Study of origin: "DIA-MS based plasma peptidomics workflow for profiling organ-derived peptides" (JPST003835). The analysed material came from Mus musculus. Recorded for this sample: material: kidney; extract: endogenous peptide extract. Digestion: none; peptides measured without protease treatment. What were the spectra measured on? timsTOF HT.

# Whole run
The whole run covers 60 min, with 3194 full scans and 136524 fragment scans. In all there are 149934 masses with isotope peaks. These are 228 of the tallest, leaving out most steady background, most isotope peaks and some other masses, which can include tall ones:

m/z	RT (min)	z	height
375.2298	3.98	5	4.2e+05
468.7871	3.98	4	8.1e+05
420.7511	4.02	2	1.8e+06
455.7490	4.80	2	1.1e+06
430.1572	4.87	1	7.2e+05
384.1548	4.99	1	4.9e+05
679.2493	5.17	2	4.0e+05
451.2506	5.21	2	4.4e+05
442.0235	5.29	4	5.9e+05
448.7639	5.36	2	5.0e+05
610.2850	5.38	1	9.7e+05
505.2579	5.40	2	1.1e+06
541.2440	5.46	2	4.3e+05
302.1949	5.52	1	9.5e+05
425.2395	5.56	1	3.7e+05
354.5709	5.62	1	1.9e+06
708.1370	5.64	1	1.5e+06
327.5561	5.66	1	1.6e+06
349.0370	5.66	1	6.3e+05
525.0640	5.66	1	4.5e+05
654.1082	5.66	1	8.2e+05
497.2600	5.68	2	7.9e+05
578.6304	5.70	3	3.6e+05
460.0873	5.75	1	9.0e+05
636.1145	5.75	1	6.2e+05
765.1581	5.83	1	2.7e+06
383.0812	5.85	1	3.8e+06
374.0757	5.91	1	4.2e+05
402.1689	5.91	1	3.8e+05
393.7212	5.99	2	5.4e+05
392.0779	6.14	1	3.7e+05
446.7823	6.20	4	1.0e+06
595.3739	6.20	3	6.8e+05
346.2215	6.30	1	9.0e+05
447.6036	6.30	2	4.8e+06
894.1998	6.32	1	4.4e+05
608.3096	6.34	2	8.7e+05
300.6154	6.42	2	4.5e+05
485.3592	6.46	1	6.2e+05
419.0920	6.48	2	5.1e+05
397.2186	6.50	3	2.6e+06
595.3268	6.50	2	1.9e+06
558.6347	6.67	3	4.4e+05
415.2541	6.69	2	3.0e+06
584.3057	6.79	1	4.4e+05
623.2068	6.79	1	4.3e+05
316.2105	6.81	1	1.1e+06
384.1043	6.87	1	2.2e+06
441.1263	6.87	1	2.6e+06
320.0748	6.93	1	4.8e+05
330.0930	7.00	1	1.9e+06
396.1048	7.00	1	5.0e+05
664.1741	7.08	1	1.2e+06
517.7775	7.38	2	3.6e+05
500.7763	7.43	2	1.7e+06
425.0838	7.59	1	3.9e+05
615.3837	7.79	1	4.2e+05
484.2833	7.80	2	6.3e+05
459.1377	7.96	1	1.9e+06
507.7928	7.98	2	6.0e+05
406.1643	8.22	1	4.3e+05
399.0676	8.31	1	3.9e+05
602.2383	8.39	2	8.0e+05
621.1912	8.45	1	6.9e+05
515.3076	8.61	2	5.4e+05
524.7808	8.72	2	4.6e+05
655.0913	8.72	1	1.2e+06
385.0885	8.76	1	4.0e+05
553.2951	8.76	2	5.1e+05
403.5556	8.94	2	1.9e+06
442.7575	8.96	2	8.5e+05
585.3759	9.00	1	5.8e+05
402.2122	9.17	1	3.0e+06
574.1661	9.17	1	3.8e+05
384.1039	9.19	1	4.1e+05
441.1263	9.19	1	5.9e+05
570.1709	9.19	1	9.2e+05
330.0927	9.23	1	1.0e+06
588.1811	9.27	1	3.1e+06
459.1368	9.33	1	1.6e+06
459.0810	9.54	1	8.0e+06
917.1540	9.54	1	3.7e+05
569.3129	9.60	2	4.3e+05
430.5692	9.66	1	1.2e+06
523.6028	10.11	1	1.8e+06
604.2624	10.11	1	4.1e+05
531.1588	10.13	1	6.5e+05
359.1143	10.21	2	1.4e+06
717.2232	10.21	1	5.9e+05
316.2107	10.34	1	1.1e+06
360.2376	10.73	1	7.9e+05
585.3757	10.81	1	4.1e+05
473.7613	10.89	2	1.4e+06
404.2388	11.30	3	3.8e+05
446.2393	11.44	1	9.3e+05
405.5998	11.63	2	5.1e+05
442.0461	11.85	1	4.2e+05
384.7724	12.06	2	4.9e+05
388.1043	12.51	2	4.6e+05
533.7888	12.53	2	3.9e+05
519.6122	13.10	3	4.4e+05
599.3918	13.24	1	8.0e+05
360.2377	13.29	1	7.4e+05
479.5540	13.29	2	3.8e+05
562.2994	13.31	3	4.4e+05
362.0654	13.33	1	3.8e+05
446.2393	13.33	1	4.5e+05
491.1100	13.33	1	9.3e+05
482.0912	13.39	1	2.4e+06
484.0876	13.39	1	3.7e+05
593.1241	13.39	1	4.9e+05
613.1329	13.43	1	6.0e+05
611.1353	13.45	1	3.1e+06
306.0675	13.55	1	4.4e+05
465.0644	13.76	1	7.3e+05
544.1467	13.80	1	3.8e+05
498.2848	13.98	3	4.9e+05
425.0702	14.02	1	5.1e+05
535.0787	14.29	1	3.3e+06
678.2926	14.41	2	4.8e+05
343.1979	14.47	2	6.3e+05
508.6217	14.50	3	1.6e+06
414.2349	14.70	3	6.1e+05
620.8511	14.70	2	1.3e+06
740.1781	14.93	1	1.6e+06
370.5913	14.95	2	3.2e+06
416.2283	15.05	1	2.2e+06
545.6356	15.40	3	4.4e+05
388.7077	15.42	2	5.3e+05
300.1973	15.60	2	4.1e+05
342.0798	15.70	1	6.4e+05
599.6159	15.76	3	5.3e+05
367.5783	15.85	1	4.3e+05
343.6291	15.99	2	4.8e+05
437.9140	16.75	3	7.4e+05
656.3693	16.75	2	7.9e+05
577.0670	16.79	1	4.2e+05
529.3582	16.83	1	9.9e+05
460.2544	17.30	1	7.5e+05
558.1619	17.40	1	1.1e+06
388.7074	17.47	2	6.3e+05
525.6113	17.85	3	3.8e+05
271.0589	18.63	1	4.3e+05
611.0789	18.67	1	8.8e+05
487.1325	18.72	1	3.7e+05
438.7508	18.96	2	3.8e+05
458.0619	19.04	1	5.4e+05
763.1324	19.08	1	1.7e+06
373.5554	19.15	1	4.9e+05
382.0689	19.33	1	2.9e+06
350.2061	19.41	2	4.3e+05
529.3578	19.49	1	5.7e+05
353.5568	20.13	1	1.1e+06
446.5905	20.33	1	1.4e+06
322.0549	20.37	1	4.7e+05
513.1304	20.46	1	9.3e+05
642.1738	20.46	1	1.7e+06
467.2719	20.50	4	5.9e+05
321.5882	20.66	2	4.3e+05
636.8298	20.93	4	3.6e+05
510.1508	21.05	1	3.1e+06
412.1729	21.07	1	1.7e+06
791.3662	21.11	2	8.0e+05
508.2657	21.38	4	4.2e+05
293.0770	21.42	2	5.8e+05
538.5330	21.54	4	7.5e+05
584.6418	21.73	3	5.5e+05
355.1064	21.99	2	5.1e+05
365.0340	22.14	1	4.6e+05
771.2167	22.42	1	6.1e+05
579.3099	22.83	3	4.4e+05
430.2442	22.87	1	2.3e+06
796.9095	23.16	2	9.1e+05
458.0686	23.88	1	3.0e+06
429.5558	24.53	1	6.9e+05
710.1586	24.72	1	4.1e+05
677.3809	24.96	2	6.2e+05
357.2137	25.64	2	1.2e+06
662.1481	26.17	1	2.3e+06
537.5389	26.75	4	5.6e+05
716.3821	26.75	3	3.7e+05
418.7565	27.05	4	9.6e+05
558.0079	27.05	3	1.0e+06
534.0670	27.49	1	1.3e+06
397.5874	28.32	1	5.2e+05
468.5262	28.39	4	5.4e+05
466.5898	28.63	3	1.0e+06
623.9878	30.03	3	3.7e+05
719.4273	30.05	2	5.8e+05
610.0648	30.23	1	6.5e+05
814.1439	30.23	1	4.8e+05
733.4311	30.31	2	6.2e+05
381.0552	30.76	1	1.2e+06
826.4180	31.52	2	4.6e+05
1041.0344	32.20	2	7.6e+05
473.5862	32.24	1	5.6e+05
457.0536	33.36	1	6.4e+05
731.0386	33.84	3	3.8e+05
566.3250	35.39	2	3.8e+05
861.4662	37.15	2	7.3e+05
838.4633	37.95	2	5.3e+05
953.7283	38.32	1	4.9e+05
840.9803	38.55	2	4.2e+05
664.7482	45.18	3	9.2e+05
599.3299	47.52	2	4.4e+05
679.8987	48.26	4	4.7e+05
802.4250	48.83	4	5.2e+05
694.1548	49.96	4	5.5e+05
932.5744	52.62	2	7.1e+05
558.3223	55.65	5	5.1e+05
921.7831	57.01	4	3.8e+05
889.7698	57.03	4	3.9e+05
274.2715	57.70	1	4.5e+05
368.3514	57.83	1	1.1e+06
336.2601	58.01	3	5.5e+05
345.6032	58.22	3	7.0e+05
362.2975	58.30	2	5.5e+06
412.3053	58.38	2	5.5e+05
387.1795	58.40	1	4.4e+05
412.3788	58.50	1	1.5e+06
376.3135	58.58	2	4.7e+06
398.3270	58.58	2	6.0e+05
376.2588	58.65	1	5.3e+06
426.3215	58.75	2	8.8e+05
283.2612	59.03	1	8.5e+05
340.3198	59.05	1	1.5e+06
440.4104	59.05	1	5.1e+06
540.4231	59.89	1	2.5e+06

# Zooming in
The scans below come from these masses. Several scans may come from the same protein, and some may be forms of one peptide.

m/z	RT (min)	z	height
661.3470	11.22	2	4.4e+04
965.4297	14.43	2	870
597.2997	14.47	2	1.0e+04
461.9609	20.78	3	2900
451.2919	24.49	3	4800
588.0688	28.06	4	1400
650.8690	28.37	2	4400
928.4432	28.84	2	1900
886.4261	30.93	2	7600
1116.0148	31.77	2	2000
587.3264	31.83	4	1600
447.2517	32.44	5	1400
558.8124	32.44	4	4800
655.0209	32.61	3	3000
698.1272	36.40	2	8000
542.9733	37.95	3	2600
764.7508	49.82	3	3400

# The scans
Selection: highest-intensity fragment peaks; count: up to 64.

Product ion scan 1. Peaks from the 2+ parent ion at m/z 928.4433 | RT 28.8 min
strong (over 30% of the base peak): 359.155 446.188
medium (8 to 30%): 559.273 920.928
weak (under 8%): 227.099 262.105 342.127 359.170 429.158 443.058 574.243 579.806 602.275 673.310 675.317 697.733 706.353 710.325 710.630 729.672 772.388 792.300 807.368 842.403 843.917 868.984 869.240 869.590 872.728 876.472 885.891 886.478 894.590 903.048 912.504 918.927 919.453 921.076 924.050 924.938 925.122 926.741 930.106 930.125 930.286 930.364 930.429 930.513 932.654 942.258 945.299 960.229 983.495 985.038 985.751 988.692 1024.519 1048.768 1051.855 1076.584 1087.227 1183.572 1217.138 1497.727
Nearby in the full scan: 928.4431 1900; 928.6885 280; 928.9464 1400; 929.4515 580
Best match: ENVRYSFSTVNLSPEN
Estimated probability: 0.90
Identified fragments: 262.105 is y2, 342.127 is y3-NH3, 359.155 is y3, 429.158 is y4-NH3, 446.188 is y4, 559.273 is y5, 673.310 is y6, 772.388 is y7, 919.453 is parent-H2O^2+, 1183.572 is b10, 1497.727 is b13

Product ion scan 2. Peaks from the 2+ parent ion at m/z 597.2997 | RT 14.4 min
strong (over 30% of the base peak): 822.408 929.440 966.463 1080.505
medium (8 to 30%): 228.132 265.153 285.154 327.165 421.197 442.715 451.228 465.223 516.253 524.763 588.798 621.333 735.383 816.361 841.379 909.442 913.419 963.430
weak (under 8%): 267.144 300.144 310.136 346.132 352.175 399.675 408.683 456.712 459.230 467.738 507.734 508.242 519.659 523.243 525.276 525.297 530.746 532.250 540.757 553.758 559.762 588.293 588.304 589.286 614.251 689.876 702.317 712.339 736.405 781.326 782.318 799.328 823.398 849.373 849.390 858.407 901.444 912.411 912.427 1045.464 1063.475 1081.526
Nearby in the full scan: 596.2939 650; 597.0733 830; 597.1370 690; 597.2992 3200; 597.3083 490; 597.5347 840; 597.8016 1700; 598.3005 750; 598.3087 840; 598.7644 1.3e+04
Best match: INGSSNREAFV
Estimated probability: 0.99
Identified fragments: 228.132 is b2, 265.153 is y2, 267.144 is b3-H2O, 285.154 is b3, 346.132 is NGSS internal, 421.197 is b8-NH3^2+, 456.712 is b9-NH3^2+, 465.223 is b9^2+, 532.250 is y10-NH3^2+, 540.757 is y10^2+, 588.293 is parent-H2O^2+, 621.333 is y5, 712.339 is b7-NH3, 735.383 is y6, 822.408 is y7, 841.379 is b8-NH3, 858.407 is b8, 901.444 is a9, 909.442 is y8, 912.411 is b9-NH3, 929.440 is b9, 966.463 is y9, 1063.475 is y10-NH3, 1080.505 is y10

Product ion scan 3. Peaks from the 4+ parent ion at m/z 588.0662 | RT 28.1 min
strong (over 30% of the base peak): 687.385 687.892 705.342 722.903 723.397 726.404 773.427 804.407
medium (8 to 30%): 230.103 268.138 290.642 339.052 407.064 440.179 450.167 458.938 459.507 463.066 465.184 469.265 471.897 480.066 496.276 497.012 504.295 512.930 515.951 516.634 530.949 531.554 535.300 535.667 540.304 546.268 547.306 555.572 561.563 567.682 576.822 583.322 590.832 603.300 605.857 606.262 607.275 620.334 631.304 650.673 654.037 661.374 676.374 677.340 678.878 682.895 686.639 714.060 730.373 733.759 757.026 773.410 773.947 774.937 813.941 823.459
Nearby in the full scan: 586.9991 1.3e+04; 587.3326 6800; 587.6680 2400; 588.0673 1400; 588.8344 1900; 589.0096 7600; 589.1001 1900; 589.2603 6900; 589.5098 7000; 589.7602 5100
Best match: [+42.0106]-MERFVVTAPPARNRSKTALY
Estimated probability: 0.90
Identified fragments: 230.103 is b3^2+, 515.951 is y14^3+, 606.262 is b4, 677.340 is a5, 678.878 is y12-NH3^2+, 687.385 is y12^2+, 687.892 is y12^2+ M+1, 705.342 is b5, 722.903 is y13^2+, 723.397 is b19^3+, 773.427 is y14^2+, 804.407 is b6

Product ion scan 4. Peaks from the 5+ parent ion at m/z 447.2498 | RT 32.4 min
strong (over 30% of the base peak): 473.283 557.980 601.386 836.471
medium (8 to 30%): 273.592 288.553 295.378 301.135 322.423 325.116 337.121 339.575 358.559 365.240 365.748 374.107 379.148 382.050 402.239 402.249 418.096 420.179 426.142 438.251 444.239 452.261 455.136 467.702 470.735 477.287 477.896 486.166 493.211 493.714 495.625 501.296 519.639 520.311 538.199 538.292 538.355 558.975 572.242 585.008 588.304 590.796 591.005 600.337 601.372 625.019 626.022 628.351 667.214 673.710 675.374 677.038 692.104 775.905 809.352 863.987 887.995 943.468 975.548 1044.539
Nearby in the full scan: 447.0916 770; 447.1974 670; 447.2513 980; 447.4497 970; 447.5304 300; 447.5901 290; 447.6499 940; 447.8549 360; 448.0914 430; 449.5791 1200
Best match: VNFTVDQIRAIMDKKANIR
Estimated probability: 0.99
Identified fragments: 365.240 is y6^2+, 402.249 is y3, 473.283 is y4, 519.639 is y13^3+, 557.980 is y14^3+, 591.005 is y15^3+, 601.372 is y5, 673.710 is y17^3+, 836.471 is y14^2+, 975.548 is y8

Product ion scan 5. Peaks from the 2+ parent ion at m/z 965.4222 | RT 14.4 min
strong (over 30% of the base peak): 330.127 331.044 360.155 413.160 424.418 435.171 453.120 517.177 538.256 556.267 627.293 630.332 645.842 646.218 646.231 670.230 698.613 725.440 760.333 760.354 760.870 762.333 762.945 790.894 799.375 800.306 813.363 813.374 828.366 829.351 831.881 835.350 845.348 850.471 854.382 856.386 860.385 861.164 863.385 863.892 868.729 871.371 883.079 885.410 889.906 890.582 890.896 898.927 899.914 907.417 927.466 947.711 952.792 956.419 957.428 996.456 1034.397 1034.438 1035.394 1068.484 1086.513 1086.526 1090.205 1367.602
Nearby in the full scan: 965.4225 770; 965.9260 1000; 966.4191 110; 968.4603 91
Best match: EEEEEAKPVEPVEETAD
Estimated probability: 0.90
Identified fragments: 435.171 is y4, 517.177 is b4, 646.218 is b5, 760.333 is y7, 845.348 is b7, 854.382 is b15-H2O^2+, 863.385 is b15^2+, 863.892 is b15^2+ M+1, 871.371 is y8-H2O, 889.906 is b16-H2O^2+, 956.419 is parent-H2O^2+

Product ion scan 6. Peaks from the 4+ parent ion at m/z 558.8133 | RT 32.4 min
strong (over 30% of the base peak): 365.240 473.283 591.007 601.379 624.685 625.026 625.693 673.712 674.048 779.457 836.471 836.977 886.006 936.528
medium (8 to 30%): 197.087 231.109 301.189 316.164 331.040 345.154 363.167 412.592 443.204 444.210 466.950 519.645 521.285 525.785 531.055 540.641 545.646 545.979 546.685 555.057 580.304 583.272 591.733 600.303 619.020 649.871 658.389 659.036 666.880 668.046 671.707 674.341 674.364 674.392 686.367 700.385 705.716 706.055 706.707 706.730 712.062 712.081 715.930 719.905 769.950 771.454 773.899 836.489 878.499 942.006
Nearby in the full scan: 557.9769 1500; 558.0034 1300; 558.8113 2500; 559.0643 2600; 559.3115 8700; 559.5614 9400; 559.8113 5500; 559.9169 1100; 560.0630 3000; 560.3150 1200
Same neutral mass as scan 4, at another charge and at about the same time. Shared peaks include that scan's y4, y5, y6^2+, y13^3+, y14^2+, y15^3+ and y17^3+.
Best match: VNFTVDQIRAIMDKKANIR
Estimated probability: 0.99
Identified fragments: 301.189 is y5^2+, 345.154 is NFT-H2O internal, 363.167 is NFT internal, 365.240 is y6^2+, 444.210 is TVDQ internal, 473.283 is y4, 519.645 is y13^3+, 591.007 is y15^3+, 601.379 is y5, 624.685 is y16^3+, 649.871 is y11-NH3^2+, 658.389 is y11^2+, 673.712 is y17^3+, 674.048 is y17^3+ M+1, 686.367 is b12-NH3^2+, 769.950 is y13-H2O^2+, 836.471 is y14^2+, 836.977 is y14^2+ M+1, 886.006 is y15^2+, 936.528 is y16^2+

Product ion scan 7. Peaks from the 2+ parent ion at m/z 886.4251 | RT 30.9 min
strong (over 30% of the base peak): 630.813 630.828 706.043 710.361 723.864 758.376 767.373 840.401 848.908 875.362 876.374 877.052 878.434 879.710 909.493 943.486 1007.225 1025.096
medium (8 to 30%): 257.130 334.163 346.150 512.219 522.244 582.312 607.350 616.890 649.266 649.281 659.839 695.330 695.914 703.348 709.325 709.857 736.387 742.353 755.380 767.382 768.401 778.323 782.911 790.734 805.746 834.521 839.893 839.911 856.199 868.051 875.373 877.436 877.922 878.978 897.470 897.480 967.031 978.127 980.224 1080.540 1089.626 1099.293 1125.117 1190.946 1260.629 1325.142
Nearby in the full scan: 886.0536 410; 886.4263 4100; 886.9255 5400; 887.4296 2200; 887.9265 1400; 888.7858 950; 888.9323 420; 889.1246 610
Best match: [+42.0106]-AAAVGRDTLPEHWSYG
Estimated probability: 0.99
Identified fragments: 512.219 is y4, 630.813 is b12^2+, 649.266 is y5, 709.325 is y12^2+, 723.864 is b13^2+, 758.376 is b14-H2O^2+, 767.373 is b14^2+, 778.323 is y6, 839.911 is b15-H2O^2+, 840.401 is b15-NH3^2+, 848.908 is b15^2+, 875.373 is y7, 877.922 is parent-NH3^2+, 897.480 is b9, 1260.629 is b12

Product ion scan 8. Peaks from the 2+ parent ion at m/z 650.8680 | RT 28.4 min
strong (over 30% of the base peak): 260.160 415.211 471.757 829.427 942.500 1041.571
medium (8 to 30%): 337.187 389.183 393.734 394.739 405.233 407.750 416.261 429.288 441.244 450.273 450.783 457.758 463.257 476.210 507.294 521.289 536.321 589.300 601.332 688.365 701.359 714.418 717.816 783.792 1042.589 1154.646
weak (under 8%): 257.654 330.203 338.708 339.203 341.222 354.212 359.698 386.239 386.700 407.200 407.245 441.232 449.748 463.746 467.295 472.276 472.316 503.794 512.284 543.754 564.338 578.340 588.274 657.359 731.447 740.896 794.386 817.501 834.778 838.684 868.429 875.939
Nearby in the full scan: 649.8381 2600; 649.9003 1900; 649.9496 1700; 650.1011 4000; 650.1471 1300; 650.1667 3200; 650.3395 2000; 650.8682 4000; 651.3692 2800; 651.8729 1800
Best match: GPAKSPYQLVLQ
Estimated probability: 0.99
Identified fragments: 260.160 is y2, 337.187 is b4-NH3, 354.212 is b4, 389.183 is PYQ internal, 415.211 is b8^2+, 441.244 is b5, 471.757 is b9^2+, 472.316 is y4, 476.210 is SPYQ internal, 512.284 is b10-H2O^2+, 521.289 is b10^2+, 601.332 is PYQLV internal, 701.359 is b7, 714.418 is PYQLVL internal, 829.427 is b8, 942.500 is b9, 1041.571 is b10, 1154.646 is b11

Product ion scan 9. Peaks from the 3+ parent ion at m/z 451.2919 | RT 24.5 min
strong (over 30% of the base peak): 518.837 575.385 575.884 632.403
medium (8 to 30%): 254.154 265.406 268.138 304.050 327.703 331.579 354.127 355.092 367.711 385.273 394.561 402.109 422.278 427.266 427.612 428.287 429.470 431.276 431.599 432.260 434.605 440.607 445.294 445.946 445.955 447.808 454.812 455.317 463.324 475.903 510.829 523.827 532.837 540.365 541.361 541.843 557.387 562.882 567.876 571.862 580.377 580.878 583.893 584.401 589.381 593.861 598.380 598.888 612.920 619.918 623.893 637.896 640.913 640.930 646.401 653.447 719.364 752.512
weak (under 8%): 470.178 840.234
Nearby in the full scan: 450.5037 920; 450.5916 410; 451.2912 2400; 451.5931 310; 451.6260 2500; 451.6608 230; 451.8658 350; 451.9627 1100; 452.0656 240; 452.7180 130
Best match: ANLQRVLLRLR
Estimated probability: 0.99
Identified fragments: 385.273 is y6^2+, 427.612 is y10^3+, 454.812 is y7-NH3^2+, 463.324 is y7^2+, 518.837 is y8-NH3^2+, 523.827 is b9-H2O^2+, 532.837 is b9^2+, 540.365 is y4-NH3, 557.387 is y4, 575.385 is y9-NH3^2+, 575.884 is y9-NH3^2+ M+1, 580.377 is b10-H2O^2+, 580.878 is b10-H2O^2+ M+1, 583.893 is y9^2+, 589.381 is b10^2+, 632.403 is y10-NH3^2+, 640.913 is y10^2+, 653.447 is y5-NH3, 752.512 is y6-NH3

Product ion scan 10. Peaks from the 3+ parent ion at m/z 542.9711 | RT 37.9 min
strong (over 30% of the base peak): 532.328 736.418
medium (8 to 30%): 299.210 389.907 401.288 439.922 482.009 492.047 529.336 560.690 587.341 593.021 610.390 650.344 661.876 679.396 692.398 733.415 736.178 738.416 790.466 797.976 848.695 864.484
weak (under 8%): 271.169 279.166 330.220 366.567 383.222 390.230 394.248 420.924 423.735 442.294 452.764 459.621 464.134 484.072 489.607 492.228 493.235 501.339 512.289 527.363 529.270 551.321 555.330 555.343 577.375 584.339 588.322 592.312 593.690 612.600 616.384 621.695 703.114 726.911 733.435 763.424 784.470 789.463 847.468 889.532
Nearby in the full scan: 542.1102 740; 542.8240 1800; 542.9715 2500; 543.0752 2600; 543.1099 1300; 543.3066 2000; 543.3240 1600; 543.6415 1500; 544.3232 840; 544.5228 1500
Best match: SKIISYAQGFMLLR
Estimated probability: 0.99
Identified fragments: 401.288 is y3, 501.339 is a5, 529.336 is b5, 532.328 is y4, 679.396 is y5, 692.398 is b6, 726.911 is b13^2+, 736.418 is y6, 763.424 is b7, 864.484 is y7

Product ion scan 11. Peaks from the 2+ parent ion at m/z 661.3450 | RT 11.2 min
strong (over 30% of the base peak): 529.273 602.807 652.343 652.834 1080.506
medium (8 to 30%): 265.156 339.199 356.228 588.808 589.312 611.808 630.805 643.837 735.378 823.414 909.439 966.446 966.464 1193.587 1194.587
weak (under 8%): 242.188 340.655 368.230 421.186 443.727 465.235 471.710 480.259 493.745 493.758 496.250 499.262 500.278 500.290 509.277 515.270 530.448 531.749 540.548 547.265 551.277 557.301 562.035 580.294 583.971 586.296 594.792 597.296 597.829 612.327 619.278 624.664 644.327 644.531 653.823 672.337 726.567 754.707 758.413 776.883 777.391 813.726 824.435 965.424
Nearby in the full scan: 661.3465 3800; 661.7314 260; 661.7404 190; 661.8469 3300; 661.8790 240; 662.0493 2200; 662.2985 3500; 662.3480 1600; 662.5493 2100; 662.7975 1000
Against scan 2, this peptide measures about 128.09 Da heavier. The peaks in common include scan 2's y2, y6, y8, y9 and y10. Shifted by that mass, divided by the ion's charge: scan 2's b2 to 356.228 (b3 here), b9^2+ to 529.273 (b10^2+ here).
Best match: KINGSSNREAFV
Estimated probability: 0.99
Identified fragments: 242.188 is b2, 265.156 is y2, 339.199 is b3-NH3, 356.228 is b3, 465.235 is y4, 493.758 is b9^2+, 500.278 is b5, 529.273 is b10^2+, 531.749 is y10-H2O^2+, 597.296 is y11^2+, 602.807 is b11^2+, 652.343 is parent-H2O^2+, 652.834 is parent-NH3^2+, 735.378 is y6, 909.439 is y8, 966.464 is y9, 1080.506 is y10, 1193.587 is y11, 1194.587 is y11 M+1

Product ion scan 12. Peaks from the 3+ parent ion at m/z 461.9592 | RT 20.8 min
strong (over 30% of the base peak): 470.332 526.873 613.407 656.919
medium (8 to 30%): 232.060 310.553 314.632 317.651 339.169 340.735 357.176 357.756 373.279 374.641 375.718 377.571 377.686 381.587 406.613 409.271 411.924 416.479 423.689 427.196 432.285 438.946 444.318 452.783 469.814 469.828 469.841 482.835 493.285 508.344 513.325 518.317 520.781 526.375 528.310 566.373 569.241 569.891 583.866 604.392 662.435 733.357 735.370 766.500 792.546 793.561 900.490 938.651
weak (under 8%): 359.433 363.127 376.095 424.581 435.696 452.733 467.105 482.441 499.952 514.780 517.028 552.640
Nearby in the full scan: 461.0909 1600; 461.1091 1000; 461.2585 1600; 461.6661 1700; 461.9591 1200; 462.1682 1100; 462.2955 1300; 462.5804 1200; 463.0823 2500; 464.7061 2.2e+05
Best match: ASSSLPKRLALLK
Estimated probability: 0.99
Identified fragments: 373.279 is y3, 409.271 is y11^3+, 444.318 is y4, 469.828 is y8^2+, 526.375 is y9^2+, 566.373 is PKRLA internal, 569.891 is y10^2+, 604.392 is y11-H2O^2+, 613.407 is y11^2+, 656.919 is y12^2+, 938.651 is y8

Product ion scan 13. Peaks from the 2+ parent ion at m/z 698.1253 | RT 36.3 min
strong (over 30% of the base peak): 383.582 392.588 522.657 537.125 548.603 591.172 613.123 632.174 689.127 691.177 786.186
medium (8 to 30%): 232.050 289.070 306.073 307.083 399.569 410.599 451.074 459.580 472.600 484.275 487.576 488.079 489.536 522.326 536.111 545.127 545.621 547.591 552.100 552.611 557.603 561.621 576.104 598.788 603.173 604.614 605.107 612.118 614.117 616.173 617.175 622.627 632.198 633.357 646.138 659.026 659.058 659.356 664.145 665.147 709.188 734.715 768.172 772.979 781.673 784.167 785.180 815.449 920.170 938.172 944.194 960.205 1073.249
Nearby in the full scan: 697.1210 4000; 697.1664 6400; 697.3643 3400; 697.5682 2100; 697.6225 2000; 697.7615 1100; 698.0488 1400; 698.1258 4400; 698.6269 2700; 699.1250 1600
Best match: no peptide assigned

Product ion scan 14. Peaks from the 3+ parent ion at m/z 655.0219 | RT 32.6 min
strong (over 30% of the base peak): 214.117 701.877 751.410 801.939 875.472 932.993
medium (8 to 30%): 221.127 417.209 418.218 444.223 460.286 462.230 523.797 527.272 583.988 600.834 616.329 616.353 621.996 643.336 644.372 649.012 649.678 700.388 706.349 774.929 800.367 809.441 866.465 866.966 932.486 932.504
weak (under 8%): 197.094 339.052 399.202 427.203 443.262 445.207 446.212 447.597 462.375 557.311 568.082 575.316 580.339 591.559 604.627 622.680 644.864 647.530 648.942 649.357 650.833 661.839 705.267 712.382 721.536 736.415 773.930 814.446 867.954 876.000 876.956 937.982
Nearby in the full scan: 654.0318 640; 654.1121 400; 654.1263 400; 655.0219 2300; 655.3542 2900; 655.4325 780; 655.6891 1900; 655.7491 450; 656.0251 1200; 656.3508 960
Relative to scan 6, this peptide measures about 269.18 Da lighter. Moved by the same mass, divided by the ion's charge: scan 6's y11^2+ to 523.797 (y9^2+ here), y14^2+ to 701.877 (y12^2+ here), y15^2+ to 751.410 (y13^2+ here), y16^2+ to 801.939 (y14^2+ here).
Best match: VNFTVDQIRAIMDKKAN
Estimated probability: 0.99
Identified fragments: 197.094 is b2-NH3, 214.117 is b2, 443.262 is y4-NH3, 444.223 is b4-H2O, 445.207 is b4-NH3, 460.286 is y4, 462.230 is b4, 523.797 is y9^2+, 557.311 is y5-H2O, 575.316 is y5, 580.339 is y10^2+, 621.996 is y16^3+, 644.372 is y11^2+, 649.012 is parent-H2O^3+, 701.877 is y12^2+, 706.349 is y6, 751.410 is y13^2+, 801.939 is y14^2+, 866.465 is y15-H2O^2+, 866.966 is y15-NH3^2+, 875.472 is y15^2+, 932.486 is y16^2+, 932.993 is y16^2+ M+1

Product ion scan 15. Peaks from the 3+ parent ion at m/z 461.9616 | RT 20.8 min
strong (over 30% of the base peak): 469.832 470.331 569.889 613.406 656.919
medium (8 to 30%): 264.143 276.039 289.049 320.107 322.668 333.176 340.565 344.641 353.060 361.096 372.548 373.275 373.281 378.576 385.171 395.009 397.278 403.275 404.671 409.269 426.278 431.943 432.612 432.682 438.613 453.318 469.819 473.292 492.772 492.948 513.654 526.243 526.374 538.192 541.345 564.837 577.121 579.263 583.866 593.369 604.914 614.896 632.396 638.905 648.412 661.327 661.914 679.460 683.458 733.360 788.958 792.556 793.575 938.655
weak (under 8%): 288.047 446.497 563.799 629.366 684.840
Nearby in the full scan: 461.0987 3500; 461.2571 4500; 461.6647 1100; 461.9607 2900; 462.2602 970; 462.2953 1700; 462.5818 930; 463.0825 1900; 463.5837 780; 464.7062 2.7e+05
Same precursor as scan 12 and at about the same time. The peaks in common include scan 12's y3, y8, y8^2+, y9^2+, y10^2+, y11^2+ and y12^2+.
Best match: ASSSLPKRLALLK
Estimated probability: 0.99
Identified fragments: 373.281 is y3, 469.832 is y8^2+, 470.331 is y8^2+ M+1, 526.374 is y9^2+, 569.889 is y10^2+, 613.406 is y11^2+, 648.412 is y12-NH3^2+, 656.919 is y12^2+, 679.460 is PKRLAL internal, 938.655 is y8

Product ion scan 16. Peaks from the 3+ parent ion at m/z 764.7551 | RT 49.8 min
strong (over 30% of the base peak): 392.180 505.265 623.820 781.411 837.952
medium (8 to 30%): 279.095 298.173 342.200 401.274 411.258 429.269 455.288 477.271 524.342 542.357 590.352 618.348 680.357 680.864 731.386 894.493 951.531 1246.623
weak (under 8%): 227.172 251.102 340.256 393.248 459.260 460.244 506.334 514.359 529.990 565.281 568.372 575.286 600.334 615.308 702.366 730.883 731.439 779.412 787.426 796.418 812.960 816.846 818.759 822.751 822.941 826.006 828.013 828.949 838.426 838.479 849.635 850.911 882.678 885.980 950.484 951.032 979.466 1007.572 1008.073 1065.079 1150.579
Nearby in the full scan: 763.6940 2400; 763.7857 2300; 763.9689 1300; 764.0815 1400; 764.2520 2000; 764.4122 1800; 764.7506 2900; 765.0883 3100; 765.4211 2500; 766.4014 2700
Best match: YDLLILTTIPGLNYRHYQV
Estimated probability: 0.99
Identified fragments: 227.172 is LL internal, 251.102 is a2, 279.095 is b2, 340.256 is LLI internal, 342.200 is DLL internal, 392.180 is b3, 429.269 is ILTT internal, 455.288 is DLLI internal, 477.271 is a4, 505.265 is b4, 575.286 is y9^2+, 590.352 is a5, 600.334 is b5-H2O, 615.308 is y10-NH3^2+, 618.348 is b5, 623.820 is y10^2+, 680.357 is y11^2+, 680.864 is y11^2+ M+1, 702.366 is y5, 730.883 is y12^2+, 731.386 is y12^2+ M+1, 731.439 is b6, 781.411 is y13^2+, 828.949 is y14-H2O^2+, 837.952 is y14^2+, 885.980 is y15-NH3^2+, 894.493 is y15^2+, 951.032 is y16^2+, 951.531 is y16^2+ M+1, 979.466 is y7, 1007.572 is y17^2+, 1008.073 is y17^2+ M+1, 1065.079 is y18^2+, 1246.623 is y10

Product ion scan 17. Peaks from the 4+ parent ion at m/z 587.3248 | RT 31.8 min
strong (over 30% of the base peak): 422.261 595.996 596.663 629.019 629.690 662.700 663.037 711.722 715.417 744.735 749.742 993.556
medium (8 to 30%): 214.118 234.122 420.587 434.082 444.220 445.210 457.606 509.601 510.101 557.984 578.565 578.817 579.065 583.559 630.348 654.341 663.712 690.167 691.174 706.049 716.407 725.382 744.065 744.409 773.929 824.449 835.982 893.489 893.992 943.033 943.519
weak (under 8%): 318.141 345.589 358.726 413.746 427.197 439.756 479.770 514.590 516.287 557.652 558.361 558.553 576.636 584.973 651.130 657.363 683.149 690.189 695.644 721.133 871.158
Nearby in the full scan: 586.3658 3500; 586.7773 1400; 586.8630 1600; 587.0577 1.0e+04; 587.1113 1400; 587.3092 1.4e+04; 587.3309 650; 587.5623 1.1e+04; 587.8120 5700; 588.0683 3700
Against scan 6, the neutral mass is about 114.05 Da heavier. Moved by the same mass, divided by the ion's charge: scan 6's y5 to 715.417 (y6 here), y6^2+ to 422.261 (y7^2+ here), y13^3+ to 557.652 (y14^3+ here), y14^2+ to 893.489 (y15^2+ here), y15^2+ to 943.033 (y16^2+ here).
Best match: VNFTVDQIRAIMDKKANIRN
Estimated probability: 0.99
Identified fragments: 214.118 is b2, 413.746 is y7-NH3^2+, 422.261 is y7^2+, 444.220 is b4-H2O, 445.210 is b4-NH3, 479.770 is y8^2+, 516.287 is y4, 557.652 is y14^3+, 557.984 is y14^3+ M+1, 595.996 is y15^3+, 629.019 is y16^3+, 662.700 is y17^3+, 663.037 is y17^3+ M+1, 711.722 is y18^3+, 715.417 is y6, 749.742 is y19^3+, 835.982 is y14^2+, 893.489 is y15^2+, 893.992 is y15^2+ M+1, 943.033 is y16^2+, 993.556 is y17^2+

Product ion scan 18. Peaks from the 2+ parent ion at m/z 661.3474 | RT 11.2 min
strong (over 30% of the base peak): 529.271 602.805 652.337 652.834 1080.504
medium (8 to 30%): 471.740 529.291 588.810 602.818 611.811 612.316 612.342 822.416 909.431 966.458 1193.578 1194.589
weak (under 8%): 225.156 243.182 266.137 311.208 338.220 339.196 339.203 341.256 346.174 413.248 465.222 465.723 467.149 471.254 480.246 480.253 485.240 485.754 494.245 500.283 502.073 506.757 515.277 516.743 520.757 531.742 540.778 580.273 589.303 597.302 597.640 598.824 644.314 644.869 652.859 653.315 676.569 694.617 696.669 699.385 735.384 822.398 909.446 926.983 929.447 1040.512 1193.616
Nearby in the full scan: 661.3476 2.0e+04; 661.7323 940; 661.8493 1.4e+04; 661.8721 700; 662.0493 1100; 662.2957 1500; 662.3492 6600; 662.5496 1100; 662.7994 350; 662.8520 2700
The same precursor as scan 11 and at about the same time. Shared peaks include that scan's b10^2+, b11^2+, y6, y8, y9, y10, y11 and y11^2+.
Best match: KINGSSNREAFV
Estimated probability: 0.99
Identified fragments: 225.156 is b2-NH3, 338.220 is b3-H2O, 339.203 is b3-NH3, 413.248 is b4, 485.240 is b9-NH3^2+, 500.283 is b5, 520.757 is b10-NH3^2+, 529.271 is b10^2+, 531.742 is y10-H2O^2+, 597.302 is y11^2+, 602.805 is b11^2+, 652.337 is parent-H2O^2+, 652.834 is parent-NH3^2+, 735.384 is y6, 822.416 is y7, 909.446 is y8, 966.458 is y9, 1040.512 is b10-NH3, 1080.504 is y10, 1193.578 is y11

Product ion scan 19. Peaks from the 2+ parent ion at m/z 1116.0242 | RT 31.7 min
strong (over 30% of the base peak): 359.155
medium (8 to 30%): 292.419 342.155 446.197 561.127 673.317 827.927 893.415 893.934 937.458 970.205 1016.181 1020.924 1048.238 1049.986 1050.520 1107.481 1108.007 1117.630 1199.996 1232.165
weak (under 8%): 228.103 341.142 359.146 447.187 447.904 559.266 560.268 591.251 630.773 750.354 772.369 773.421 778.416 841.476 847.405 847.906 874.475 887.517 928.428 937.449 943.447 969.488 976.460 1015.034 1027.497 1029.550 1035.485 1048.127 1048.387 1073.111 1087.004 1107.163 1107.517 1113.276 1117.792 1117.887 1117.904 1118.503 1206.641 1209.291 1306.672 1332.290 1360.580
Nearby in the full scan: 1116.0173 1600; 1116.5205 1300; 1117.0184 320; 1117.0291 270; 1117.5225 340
Relative to scan 1, the neutral mass is about 375.16 Da heavier. The peaks in common include scan 1's y3, y4, y5 and y6.
Best match: YPDENVRYSFSTVNLSPEN
Estimated probability: 0.90
Identified fragments: 341.142 is y3-H2O, 359.155 is y3, 446.197 is y4, 559.266 is y5, 673.317 is y6, 772.369 is y7, 893.415 is b15^2+, 928.428 is y16^2+, 943.447 is y9-NH3, 976.460 is b17-H2O^2+, 1049.986 is b18^2+, 1107.481 is b9-NH3, 1107.517 is y10

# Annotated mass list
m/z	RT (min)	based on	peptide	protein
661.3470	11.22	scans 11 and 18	KINGSSNREAFV	Slc43a2
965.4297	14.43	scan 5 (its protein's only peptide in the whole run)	EEEEEAKPVEPVEETAD	Chchd4 (rests on one peptide)
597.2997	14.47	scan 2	INGSSNREAFV	Slc43a2
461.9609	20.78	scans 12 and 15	ASSSLPKRLALLK	D8Ertd738e
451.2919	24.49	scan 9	ANLQRVLLRLR	Man2b2
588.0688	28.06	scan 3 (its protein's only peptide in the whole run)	[+42.0106]-MERFVVTAPPARNRSKTALY	Cggbp1 (rests on one peptide)
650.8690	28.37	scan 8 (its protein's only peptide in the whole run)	GPAKSPYQLVLQ	Tgfbi (rests on one peptide)
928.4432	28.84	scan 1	ENVRYSFSTVNLSPEN	Expressed sequence AI182371 (A2AS37)
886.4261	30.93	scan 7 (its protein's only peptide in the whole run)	[+42.0106]-AAAVGRDTLPEHWSYG	Plekha7 (rests on one peptide)
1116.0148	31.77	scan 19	YPDENVRYSFSTVNLSPEN	Expressed sequence AI182371 (A2AS37)
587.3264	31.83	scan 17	VNFTVDQIRAIMDKKANIRN	Eef2
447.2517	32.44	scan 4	VNFTVDQIRAIMDKKANIR	Eef2
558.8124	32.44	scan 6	VNFTVDQIRAIMDKKANIR	Eef2
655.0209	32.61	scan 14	VNFTVDQIRAIMDKKAN	Eef2
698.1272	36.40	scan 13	unlabelled	-
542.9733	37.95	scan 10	SKIISYAQGFMLLR	Pgd
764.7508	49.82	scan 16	YDLLILTTIPGLNYRHYQV	Man2b2

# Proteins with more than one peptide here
- Scans 1 and 19: 2 peptides of Expressed sequence AI182371 (AI182371, A2AS37). These scans cover residues 67-85 of its 356 residues.
- Scans 2, 11 and 18: 2 peptides of Large neutral amino acids transporter small subunit 4 (Slc43a2, Q8CGA3). These scans cover residues 557-568 of its 568 residues.
- Scans 4, 6, 14 and 17: 3 peptides of Elongation factor 2 (Eef2, P58252). These scans cover residues 2-21 of its 858 residues.
- Scans 9 and 16: 2 peptides of Epididymis-specific alpha-mannosidase (Man2b2, O54782). These scans cover residues 536-554 and 918-928 of its 1018 residues.